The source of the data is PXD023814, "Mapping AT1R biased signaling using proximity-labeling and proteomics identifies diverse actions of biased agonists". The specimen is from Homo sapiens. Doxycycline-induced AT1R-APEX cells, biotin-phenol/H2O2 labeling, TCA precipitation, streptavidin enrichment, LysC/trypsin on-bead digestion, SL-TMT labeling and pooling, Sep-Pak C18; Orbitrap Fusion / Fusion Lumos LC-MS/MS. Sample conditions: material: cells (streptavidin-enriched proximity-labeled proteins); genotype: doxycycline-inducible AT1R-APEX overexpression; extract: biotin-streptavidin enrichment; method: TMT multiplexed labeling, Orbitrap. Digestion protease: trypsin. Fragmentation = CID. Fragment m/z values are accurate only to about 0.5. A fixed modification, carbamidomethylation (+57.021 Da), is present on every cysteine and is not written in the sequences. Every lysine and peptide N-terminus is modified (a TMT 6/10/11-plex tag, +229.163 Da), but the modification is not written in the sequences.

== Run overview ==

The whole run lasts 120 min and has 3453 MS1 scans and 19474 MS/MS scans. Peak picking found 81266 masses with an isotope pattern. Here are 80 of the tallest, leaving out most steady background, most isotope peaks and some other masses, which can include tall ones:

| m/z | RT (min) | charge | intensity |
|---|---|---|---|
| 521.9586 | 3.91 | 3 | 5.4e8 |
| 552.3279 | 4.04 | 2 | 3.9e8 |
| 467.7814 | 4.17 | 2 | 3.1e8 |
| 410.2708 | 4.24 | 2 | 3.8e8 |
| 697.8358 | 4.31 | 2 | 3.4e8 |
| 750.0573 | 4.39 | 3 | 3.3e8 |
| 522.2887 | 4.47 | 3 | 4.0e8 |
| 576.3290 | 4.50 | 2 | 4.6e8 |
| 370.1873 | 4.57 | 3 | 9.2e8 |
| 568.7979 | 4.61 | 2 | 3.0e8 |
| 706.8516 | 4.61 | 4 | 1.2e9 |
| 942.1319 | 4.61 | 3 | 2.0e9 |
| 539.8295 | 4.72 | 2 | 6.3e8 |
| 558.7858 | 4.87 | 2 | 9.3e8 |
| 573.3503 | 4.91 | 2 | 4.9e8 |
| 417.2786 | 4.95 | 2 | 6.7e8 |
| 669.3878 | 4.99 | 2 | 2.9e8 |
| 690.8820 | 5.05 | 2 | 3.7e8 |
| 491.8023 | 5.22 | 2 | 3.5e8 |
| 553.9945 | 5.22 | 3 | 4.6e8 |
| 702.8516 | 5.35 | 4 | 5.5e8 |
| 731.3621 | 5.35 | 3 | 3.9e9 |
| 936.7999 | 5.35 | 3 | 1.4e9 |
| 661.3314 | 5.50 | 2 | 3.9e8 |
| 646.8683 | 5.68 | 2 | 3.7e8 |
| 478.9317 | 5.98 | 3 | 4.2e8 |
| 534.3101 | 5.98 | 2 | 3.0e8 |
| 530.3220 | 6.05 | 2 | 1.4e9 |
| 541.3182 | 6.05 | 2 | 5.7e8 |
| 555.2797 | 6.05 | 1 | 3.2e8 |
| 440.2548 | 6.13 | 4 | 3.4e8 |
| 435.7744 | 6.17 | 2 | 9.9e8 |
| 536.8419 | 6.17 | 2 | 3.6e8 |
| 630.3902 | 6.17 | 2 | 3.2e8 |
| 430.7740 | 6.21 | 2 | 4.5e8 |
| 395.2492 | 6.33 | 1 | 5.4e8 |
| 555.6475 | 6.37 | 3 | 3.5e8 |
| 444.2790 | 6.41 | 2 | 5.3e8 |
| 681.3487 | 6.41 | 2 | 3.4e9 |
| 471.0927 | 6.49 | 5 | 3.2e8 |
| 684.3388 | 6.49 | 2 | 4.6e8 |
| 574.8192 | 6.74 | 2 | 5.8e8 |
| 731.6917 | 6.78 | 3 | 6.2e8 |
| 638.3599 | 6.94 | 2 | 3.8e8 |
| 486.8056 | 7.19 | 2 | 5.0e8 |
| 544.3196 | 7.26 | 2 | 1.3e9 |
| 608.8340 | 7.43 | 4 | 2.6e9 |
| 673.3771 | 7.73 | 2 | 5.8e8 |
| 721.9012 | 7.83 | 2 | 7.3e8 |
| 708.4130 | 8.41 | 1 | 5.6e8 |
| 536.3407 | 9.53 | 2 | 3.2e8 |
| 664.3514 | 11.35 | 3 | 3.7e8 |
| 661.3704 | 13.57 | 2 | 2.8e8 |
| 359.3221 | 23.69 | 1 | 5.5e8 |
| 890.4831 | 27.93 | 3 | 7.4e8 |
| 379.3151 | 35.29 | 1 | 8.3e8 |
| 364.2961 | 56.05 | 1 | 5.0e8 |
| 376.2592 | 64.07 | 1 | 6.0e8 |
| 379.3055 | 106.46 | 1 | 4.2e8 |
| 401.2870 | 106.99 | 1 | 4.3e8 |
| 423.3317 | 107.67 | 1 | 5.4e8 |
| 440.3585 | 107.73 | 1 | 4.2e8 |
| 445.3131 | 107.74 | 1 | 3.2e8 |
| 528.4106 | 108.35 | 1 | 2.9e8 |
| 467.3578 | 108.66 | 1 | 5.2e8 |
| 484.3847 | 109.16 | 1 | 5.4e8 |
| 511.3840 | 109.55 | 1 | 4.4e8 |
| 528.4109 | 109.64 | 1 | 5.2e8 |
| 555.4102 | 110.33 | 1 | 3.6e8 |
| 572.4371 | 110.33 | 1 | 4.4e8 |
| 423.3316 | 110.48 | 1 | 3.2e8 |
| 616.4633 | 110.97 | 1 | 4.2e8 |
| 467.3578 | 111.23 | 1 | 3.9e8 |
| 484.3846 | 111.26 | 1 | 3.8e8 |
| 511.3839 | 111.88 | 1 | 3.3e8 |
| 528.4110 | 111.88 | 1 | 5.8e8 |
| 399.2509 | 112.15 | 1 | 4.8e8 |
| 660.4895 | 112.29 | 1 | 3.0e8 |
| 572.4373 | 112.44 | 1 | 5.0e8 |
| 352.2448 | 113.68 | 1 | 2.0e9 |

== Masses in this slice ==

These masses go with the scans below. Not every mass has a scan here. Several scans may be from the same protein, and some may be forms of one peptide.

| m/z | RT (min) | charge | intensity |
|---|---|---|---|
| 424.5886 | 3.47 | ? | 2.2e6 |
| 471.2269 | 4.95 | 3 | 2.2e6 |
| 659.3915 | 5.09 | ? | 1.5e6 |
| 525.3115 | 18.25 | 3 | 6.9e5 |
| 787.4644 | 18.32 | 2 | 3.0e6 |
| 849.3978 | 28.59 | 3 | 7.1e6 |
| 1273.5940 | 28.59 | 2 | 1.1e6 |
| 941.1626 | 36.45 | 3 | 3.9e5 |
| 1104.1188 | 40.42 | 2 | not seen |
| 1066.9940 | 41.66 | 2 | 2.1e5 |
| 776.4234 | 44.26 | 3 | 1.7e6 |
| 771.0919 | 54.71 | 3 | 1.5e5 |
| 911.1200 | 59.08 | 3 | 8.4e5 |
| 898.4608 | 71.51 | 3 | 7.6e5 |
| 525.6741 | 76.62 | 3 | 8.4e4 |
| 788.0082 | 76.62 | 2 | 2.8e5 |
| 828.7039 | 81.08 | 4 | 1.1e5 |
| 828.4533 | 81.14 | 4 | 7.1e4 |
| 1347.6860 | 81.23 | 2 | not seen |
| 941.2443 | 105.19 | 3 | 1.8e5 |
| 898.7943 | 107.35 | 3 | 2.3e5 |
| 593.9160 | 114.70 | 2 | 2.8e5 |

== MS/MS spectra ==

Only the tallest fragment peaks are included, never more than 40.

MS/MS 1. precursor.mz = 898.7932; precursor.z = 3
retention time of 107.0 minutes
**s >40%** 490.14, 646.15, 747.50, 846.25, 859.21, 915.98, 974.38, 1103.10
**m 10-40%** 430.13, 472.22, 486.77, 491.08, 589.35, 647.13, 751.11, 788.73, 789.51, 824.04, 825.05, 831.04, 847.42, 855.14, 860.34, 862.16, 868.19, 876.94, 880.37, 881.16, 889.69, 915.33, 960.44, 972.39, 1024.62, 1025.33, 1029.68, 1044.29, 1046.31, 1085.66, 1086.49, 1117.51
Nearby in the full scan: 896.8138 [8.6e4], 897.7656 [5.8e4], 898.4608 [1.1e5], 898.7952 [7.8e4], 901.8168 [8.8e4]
Likeliest peptide: QAADMILLDDN(+0.98)FASIVTGVEEGR
Chance of being right: 0.45
Competing matches: QAADMILLDDNFASIVTGVEEGR with an M+1 precursor (0.45)
Protein: Sodium/potassium-transporting ATPase subunit alpha-1 (ATP1A1, P05023) (or a close relative)
Assigned peaks (top candidate): 472.22 a3+ or y4-H2O+, 490.14 y4+, 491.08 y4+ M+1, 589.35 y5+, 646.15 y6+, 647.13 y6+ M+1, 747.50 y14++ or y7+, 846.25 y8+, 847.42 y8+ M+1, 859.21 b6+, 860.34 b6+ M+1, 862.16 y16++, 868.19 b14++, 915.98 b15-H2O++, 972.39 b7+, 974.38 b16++, 1025.33 b17++, 1046.31 y10+, 1085.66 b8+, 1086.49 b8+ M+1, 1103.10 b19++, 1117.51 y11+

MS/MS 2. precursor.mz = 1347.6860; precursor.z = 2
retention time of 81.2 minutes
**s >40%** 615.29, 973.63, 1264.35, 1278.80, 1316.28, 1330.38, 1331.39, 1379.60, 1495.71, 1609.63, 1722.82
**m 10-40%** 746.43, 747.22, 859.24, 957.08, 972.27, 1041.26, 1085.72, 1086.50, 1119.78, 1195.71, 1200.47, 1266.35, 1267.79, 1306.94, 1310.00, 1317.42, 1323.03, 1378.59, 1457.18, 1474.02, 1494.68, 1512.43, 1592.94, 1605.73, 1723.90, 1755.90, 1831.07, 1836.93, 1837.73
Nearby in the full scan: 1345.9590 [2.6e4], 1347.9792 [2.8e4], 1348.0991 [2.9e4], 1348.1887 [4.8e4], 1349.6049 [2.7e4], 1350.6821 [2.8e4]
Likeliest peptide: QAADMILLDDN(+0.98)FASIVTGVEEGR
Chance of being right: 0.80
Protein: Sodium/potassium-transporting ATPase subunit alpha-1 (ATP1A1, P05023) (or a close relative), if the peptide is right
Assigned peaks: 615.29 b4+, 746.43 b5+, 747.22 y7+, 859.24 b6+, 972.27 b7+, 1085.72 b8+, 1200.47 b9+, 1264.35 y12+, 1379.60 y13+, 1494.68 y14+, 1609.63 y15+, 1722.82 y16+, 1723.90 y16+ M+1

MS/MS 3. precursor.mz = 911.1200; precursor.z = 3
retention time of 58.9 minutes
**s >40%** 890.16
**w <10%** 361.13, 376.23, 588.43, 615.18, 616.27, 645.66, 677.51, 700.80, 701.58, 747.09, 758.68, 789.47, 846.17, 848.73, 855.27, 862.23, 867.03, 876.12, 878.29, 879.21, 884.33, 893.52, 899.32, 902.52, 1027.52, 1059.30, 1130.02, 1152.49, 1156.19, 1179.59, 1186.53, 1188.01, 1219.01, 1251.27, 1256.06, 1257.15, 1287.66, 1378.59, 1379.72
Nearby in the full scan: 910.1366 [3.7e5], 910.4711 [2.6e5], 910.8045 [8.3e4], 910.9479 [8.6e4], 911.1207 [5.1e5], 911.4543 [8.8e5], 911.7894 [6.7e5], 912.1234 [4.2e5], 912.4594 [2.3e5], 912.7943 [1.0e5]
Likeliest peptide: QAADM(+15.99)ILLDDNFASIVTGVEEGR plus a sodium ion in place of a proton (+21.982 Da), site not determined
Chance of being right: 0.40
Protein: Sodium/potassium-transporting ATPase subunit alpha-1 (ATP1A1, P05023) (or a close relative), if the peptide is right
Assigned peaks: 615.18 b4+, 616.27 b4+ M+1, 1059.30 y19++

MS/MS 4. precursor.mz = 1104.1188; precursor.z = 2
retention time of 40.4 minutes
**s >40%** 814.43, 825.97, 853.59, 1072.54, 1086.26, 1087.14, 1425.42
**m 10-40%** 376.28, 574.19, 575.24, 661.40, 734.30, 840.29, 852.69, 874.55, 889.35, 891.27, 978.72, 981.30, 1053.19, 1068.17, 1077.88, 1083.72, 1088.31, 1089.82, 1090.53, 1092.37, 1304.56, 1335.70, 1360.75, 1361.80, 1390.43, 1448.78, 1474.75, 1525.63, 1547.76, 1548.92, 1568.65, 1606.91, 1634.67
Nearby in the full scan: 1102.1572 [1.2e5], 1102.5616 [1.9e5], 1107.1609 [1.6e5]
Likeliest peptide: VYELLGGEEDIVSPTK
Chance of being right: 0.90
Protein: FYVE, RhoGEF and PH domain-containing protein 1 (FGD1, P98174)
Assigned peaks: 376.28 y1+, 574.19 y3+, 661.40 y4+, 734.30 b4+, 1072.54 b8-H2O+, 1090.53 b8+, 1360.75 y11+

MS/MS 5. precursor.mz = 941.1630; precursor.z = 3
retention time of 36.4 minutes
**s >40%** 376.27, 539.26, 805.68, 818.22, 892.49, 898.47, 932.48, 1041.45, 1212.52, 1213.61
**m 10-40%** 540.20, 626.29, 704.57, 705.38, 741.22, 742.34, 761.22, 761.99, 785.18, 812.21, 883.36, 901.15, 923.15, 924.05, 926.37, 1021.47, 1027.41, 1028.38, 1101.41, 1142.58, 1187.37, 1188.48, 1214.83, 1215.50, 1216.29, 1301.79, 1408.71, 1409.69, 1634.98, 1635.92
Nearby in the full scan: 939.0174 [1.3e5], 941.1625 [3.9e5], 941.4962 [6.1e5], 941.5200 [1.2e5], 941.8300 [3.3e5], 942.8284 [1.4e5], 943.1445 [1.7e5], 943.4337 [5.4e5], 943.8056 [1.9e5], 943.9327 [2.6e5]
Likeliest peptide: PSEELLEGQPVLLSCQADSYK
Chance of being right: 0.99
Protein: Vascular endothelial growth factor receptor 3 (FLT4, P35916)
Assigned peaks: 376.27 y1+, 539.26 y2+, 540.20 y2+ M+1, 626.29 y3+, 705.38 b11++, 741.22 y4+, 742.34 y4+ M+1, 761.22 b12++, 785.18 b5+, 805.68 y12++, 812.21 y5+, 818.22 b13++, 898.47 b6+, 932.48 b15-H2O++, 1027.41 b7+, 1041.45 b17++, 1187.37 y8+, 1188.48 y8+ M+1, 1212.52 b9+, 1408.71 b11+, 1409.69 b11+ M+1, 1634.98 b13+

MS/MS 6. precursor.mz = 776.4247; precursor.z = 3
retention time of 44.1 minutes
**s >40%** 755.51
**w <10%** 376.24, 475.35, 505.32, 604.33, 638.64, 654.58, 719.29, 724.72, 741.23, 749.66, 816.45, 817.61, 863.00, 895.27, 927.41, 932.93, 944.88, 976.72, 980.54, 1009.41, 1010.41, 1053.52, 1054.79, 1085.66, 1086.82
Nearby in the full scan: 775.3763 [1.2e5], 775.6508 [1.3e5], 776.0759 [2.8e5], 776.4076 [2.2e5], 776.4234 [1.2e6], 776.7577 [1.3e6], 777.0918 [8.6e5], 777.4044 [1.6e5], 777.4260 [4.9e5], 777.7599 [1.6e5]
Likeliest peptide: M(+15.99)SINAEEVVVGDLVEVK and a sodium ion in place of a proton (+21.982 Da), position not fixed by the fragments
Chance of being right: 0.40
Protein: Sodium/potassium-transporting ATPase subunit alpha-1 (ATP1A1, P05023), if the peptide is right
Assigned peaks: 719.29 y11++, 816.45 y5+, 817.61 y5+ M+1, 976.72 b16++

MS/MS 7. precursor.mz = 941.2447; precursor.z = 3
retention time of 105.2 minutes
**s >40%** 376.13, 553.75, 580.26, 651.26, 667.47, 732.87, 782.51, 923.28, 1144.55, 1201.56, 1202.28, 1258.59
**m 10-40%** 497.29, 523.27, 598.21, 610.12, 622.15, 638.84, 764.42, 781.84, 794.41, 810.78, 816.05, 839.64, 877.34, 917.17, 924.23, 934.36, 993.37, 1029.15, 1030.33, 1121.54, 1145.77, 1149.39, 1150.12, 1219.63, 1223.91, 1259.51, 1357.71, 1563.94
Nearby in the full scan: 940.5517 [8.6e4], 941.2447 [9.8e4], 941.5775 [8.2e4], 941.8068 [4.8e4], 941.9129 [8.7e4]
Likeliest peptide: LAALPVAGALIGGMVGGPIGLLAGFK
Chance of being right: 0.99
Protein: Syntaxin-17 (STX17, P56962)
Assigned peaks: 376.13 y1+, 497.29 b9++, 523.27 y2+, 553.75 b10++, 580.26 y3+, 598.21 b4+, 638.84 b12++, 651.26 y4+, 667.47 b13++, 732.87 b14++, 764.42 y5+, 782.51 b15++, 794.41 b6+, 810.78 b16++, 839.64 b17++, 877.34 y6+, 934.36 y7+, 993.37 b9+, 1121.54 b23++, 1144.55 y9+, 1150.12 b24++, 1201.56 y10+, 1219.63 b11+, 1223.91 b25++, 1258.59 y11+, 1259.51 y11+ M+1, 1357.71 y12+, 1563.94 b15+

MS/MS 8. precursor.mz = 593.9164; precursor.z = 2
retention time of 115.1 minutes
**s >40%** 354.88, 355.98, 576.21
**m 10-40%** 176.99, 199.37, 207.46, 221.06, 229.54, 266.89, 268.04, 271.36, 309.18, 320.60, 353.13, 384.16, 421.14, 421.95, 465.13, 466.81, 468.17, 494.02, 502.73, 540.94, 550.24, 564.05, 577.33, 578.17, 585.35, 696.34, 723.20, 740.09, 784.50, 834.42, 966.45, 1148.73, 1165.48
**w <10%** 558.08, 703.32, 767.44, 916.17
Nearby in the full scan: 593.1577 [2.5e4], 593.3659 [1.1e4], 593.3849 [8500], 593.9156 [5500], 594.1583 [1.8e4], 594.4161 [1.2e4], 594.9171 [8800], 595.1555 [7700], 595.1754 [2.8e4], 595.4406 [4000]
Likeliest peptide: not identified

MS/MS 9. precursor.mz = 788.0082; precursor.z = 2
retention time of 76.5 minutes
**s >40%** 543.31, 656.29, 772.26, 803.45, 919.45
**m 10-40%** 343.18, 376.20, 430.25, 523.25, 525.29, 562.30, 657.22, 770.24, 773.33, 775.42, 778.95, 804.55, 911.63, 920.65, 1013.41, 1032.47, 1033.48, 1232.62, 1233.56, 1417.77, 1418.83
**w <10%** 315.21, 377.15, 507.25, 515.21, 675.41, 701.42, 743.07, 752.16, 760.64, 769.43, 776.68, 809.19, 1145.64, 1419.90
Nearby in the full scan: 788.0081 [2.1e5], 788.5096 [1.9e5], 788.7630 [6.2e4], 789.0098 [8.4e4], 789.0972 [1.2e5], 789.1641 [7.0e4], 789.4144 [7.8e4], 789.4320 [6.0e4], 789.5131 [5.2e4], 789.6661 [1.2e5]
Likeliest peptide: LSIIFPLWK
Chance of being right: 0.99
Protein: Phosphatidylinositol 4-phosphate 3-kinase C2 domain-containing subunit alpha (PIK3C2A, O00443)
Assigned peaks: 315.21 a1+, 343.18 b1+, 376.20 y1+, 377.15 y1+ M+1, 430.25 b2+, 515.21 a3+, 525.29 b3-H2O+, 543.31 b3+, 562.30 y2+, 656.29 b4+, 657.22 b4+ M+1, 675.41 y3+, 772.26 y4+, 773.33 y4+ M+1, 775.42 a5+, 778.95 parent-H2O++, 803.45 b5+, 804.55 b5+ M+1, 919.45 y5+, 1032.47 y6+, 1033.48 y6+ M+1, 1145.64 y7+, 1232.62 y8+, 1233.56 y8+ M+1

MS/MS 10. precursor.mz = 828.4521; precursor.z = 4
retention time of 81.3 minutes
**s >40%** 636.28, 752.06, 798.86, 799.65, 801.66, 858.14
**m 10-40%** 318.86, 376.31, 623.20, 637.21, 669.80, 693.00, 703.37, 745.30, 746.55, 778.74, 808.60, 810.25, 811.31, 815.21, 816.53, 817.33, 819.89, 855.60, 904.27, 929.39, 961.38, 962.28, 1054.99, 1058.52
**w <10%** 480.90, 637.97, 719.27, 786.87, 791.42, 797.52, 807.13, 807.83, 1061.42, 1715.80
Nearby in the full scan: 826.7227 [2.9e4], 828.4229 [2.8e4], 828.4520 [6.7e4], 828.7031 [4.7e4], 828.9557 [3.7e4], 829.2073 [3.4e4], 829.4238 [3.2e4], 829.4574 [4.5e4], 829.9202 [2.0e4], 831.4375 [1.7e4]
Likeliest peptide: TDSGLILEWEEVIPEAPLEGPLGPYK
Chance of being right: 0.90
Protein: Tyrosine-protein kinase receptor TYRO3 (TYRO3, Q06418)
Assigned peaks: 318.86 y3++, 376.31 y1+, 480.90 y7++, 636.28 y3+, 637.21 y3+ M+1, 703.37 b5+, 752.06 b11++, 798.86 y13++, 801.66 b12++, 816.53 b6+, 855.60 y14++, 858.14 b13++, 929.39 b7+, 1054.99 b17++, 1058.52 b8+

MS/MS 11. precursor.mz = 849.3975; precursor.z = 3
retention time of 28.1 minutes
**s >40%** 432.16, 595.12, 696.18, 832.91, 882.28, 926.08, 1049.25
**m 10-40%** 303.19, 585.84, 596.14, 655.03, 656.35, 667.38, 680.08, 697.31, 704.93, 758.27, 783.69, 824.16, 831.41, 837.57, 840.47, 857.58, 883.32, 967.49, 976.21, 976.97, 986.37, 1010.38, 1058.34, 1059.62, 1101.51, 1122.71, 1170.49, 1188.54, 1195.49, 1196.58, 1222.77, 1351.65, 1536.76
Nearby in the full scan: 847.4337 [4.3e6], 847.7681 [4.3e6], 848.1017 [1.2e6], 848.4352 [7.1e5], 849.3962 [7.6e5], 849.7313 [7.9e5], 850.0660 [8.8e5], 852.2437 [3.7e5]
Likeliest peptide: WINDVEDSYGQQWTYEQR
Chance of being right: 0.99
Protein: Sodium/potassium-transporting ATPase subunit alpha-1 (ATP1A1, P05023)
Assigned peaks: 303.19 y2+, 432.16 y3+, 595.12 y4+, 596.14 y4+ M+1, 667.38 b9-H2O++, 680.08 y10++, 696.18 y5+, 697.31 y5+ M+1, 704.93 b10++, 758.27 b4+, 832.91 b12++, 840.47 b5-NH3+, 857.58 b5+, 882.28 y6+, 883.32 y6+ M+1, 926.08 b13++, 967.49 b14-H2O++, 976.21 b14++, 986.37 b6+, 1010.38 y7+, 1049.25 b15-H2O++, 1058.34 b15++, 1101.51 b7+, 1122.71 b16++, 1170.49 b8-H2O+, 1188.54 b8+, 1195.49 y9+, 1196.58 y9+ M+1, 1351.65 b9+, 1536.76 b11+

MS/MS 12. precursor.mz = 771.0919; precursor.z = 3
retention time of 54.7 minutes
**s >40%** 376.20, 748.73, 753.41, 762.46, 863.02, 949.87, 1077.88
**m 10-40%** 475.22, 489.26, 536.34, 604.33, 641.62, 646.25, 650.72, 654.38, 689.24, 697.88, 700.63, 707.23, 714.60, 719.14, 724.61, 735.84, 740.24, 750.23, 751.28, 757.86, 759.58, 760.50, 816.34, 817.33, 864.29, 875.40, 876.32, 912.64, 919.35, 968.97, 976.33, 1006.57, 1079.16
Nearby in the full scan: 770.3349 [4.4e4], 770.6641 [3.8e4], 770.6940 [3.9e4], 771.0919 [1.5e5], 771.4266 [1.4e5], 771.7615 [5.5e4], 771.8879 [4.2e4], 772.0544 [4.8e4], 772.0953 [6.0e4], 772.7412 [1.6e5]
Likeliest peptide: MSINAEEVVVGDLVEVK, carrying a sodium ion in place of a proton (+21.982 Da) at an undetermined site
Chance of being right: 0.40
Protein: Sodium/potassium-transporting ATPase subunit alpha-1 (ATP1A1, P05023), if the peptide is right
Assigned peaks: 376.20 y1+, 475.22 y2+, 604.33 y3+, 654.38 y10++, 719.14 y11++, 748.73 b12++, 816.34 y5+, 875.40 b6+, 919.35 b15++, 968.97 b16++, 976.33 y16++ or a7+

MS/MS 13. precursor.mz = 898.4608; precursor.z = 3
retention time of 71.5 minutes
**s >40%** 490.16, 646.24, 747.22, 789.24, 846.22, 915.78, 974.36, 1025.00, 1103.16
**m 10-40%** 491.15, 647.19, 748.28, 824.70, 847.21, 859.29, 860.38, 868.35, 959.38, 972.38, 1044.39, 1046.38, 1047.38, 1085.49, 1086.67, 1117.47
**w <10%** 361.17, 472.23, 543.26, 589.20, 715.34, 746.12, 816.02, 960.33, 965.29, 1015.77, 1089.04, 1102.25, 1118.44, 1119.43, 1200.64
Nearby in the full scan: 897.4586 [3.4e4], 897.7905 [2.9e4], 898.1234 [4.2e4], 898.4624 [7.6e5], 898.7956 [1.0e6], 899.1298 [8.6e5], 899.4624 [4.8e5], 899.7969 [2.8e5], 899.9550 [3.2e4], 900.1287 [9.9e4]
Likeliest peptide: QAADMILLDDNFASIVTGVEEGR
Chance of being right: 0.99
Protein: Sodium/potassium-transporting ATPase subunit alpha-1 (ATP1A1, P05023) (or a close relative)
Assigned peaks: 361.17 y3+, 490.16 y4+, 491.15 y4+ M+1, 543.26 b8++, 589.20 y5+, 646.24 y6+, 647.19 y6+ M+1, 715.34 b11++, 746.12 b5+, 747.22 y7+, 748.28 y7+ M+1, 789.24 b12++, 824.70 b13++, 846.22 y8+, 847.21 y8+ M+1, 859.29 b6+, 860.38 b6+ M+1, 868.35 b14++, 959.38 y9+, 960.33 y9+ M+1, 972.38 b7+, 974.36 y18++ or b16++, 1025.00 b17++, 1044.39 b18-H2O++ or b18-NH3++, 1046.38 y10+, 1047.38 y10+ M+1, 1085.49 b8+, 1086.67 b8+ M+1, 1117.47 y11+, 1118.44 y11+ M+1, 1200.64 b9+

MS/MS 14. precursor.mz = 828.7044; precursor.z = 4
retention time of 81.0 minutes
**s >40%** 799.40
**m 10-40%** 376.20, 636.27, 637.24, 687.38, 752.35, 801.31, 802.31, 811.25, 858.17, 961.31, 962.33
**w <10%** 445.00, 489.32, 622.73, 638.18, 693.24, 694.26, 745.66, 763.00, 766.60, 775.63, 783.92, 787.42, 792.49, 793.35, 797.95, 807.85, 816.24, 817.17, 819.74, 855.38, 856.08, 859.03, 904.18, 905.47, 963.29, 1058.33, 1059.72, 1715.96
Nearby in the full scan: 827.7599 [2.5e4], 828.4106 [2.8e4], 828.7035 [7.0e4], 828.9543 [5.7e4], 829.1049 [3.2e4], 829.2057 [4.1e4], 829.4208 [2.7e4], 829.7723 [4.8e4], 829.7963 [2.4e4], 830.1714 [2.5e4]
Likeliest peptide: TDSGLILEWEEVIPEAPLEGPLGPYK with an M+1 precursor
Chance of being right: 0.90
Protein: Tyrosine-protein kinase receptor TYRO3 (TYRO3, Q06418)
Assigned peaks: 376.20 y1+, 636.27 y3+, 637.24 y3+ M+1, 687.38 b10++, 693.24 y4+, 799.40 y13++, 801.31 b12++, 816.24 b6+, 855.38 y14++, 858.17 b13++, 905.47 y15++, 1058.33 b8+

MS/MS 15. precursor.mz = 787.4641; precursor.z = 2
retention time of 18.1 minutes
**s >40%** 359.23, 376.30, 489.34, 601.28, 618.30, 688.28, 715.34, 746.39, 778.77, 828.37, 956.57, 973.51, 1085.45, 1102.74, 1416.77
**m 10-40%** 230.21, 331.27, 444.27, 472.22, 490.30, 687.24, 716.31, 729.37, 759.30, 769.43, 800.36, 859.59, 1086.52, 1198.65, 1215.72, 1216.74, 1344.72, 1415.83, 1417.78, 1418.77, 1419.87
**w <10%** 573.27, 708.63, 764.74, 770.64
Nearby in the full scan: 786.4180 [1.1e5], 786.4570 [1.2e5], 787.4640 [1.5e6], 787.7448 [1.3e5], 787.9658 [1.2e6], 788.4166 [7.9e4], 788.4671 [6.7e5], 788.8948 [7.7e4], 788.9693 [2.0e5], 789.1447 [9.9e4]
Likeliest peptide: ELENLQELK
Chance of being right: 0.90
Protein: Tyrosine-protein phosphatase non-receptor type 13 (PTPN13, Q12923)
Assigned peaks: 331.27 a1+, 359.23 b1+, 376.30 y1+, 444.27 a2+, 472.22 b2+, 489.34 y2+, 490.30 y2+ M+1, 573.27 a3+, 601.28 b3+, 618.30 y3+, 715.34 b4+, 716.31 b4+ M+1, 729.37 y4-NH3+, 746.39 y4+, 778.77 parent-H2O++, 828.37 b5+, 859.59 y5+, 956.57 b6+, 973.51 y6+, 1085.45 b7+, 1086.52 b7+ M+1, 1102.74 y7+, 1198.65 b8+, 1215.72 y8+, 1216.74 y8+ M+1

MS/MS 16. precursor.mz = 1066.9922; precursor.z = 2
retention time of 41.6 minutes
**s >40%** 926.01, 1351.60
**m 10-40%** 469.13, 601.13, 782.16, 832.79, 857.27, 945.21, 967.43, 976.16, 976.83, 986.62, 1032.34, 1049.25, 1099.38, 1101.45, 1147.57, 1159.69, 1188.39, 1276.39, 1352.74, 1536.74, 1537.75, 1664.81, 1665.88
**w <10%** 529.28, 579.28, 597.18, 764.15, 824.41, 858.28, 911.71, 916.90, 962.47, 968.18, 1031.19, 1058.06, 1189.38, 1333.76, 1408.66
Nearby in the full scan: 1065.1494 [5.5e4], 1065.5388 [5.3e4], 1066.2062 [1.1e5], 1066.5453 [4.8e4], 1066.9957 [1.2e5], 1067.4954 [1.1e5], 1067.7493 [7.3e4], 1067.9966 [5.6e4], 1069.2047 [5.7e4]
Against scan 11, this peptide measures about 413.20 Da lighter. Shared peaks include scan 11's b5+, b6+, b7+, b8+, b9+ and b11+. Moved by the same mass: scan 11's y6+ to 469.13 (y3+ here), y7+ to 597.18 (y4+ here), y9+ to 782.16 (y6+ here).
Likeliest peptide: WINDVEDSYGQQWTY
Chance of being right: 0.99
Protein: Sodium/potassium-transporting ATPase subunit alpha-1 (ATP1A1, P05023)
Assigned peaks: 469.13 y3+, 529.28 b2+, 579.28 y4-H2O+, 597.18 y4+, 764.15 y6-H2O+, 782.16 y6+, 857.27 b5+, 858.28 b5+ M+1, 945.21 y7+, 968.18 b6-H2O+, 986.62 b6+, 1032.34 y8+, 1058.06 parent-H2O++, 1101.45 b7+, 1147.57 y9+, 1188.39 b8+, 1189.38 b8+ M+1, 1276.39 y10+, 1351.60 b9+, 1352.74 b9+ M+1, 1408.66 b10+, 1536.74 b11+, 1537.75 b11+ M+1, 1664.81 b12+, 1665.88 b12+ M+1

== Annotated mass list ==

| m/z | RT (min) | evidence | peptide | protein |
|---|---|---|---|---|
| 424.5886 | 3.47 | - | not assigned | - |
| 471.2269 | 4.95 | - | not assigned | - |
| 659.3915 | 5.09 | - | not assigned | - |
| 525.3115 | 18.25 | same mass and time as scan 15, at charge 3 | ELENLQELK | PTPN13 |
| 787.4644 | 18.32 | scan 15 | ELENLQELK | PTPN13 |
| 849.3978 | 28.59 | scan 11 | WINDVEDSYGQQWTYEQR | ATP1A1 |
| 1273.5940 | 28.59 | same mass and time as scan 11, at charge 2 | WINDVEDSYGQQWTYEQR | ATP1A1 |
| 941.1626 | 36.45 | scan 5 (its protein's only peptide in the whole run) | PSEELLEGQPVLLSCQADSYK | FLT4 (rests on one peptide) |
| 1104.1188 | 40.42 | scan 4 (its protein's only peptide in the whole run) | VYELLGGEEDIVSPTK | FGD1 (rests on one peptide) |
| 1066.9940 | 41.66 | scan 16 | WINDVEDSYGQQWTY | ATP1A1 |
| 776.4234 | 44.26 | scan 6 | M(+15.99)SINAEEVVVGDLVEVK, carrying a sodium ion in place of a proton (+21.982 Da) at an undetermined site (only a guess) | ATP1A1, if the peptide is right |
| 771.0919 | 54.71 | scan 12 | MSINAEEVVVGDLVEVK, carrying a sodium ion in place of a proton (+21.982 Da) at an undetermined site (only a guess) | ATP1A1, if the peptide is right |
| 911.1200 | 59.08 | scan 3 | QAADM(+15.99)ILLDDNFASIVTGVEEGR, carrying a sodium ion in place of a proton (+21.982 Da) at an undetermined site (only a guess) | ATP1A1 (or a close relative), if the peptide is right |
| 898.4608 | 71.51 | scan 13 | QAADMILLDDNFASIVTGVEEGR | ATP1A1 (or a close relative) |
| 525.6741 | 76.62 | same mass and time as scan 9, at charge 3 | LSIIFPLWK | PIK3C2A |
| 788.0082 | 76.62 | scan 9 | LSIIFPLWK | PIK3C2A |
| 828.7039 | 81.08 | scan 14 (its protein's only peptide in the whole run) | TDSGLILEWEEVIPEAPLEGPLGPYK with an M+1 precursor | TYRO3 (rests on one peptide) |
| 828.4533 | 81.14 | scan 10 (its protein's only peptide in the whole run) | TDSGLILEWEEVIPEAPLEGPLGPYK | TYRO3 (rests on one peptide) |
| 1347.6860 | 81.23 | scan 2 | QAADMILLDDN(+0.98)FASIVTGVEEGR (uncertain) | ATP1A1 (or a close relative), if the peptide is right |
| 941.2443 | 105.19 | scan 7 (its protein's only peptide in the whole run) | LAALPVAGALIGGMVGGPIGLLAGFK | STX17 (rests on one peptide) |
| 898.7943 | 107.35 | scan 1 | QAADMILLDDN(+0.98)FASIVTGVEEGR (modification uncertain) | ATP1A1 (or a close relative) |
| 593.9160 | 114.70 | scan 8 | not assigned | - |

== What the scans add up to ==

- Scans 1, 11, 13 and 16: 3 peptides of Sodium/potassium-transporting ATPase subunit alpha-1 (ATP1A1, P05023). These scans cover residues 744-766 and 894-911 of its 1023 residues. 1 of the peptides could also come from a close relative. Scans 2, 3, 6 and 12 may belong here too.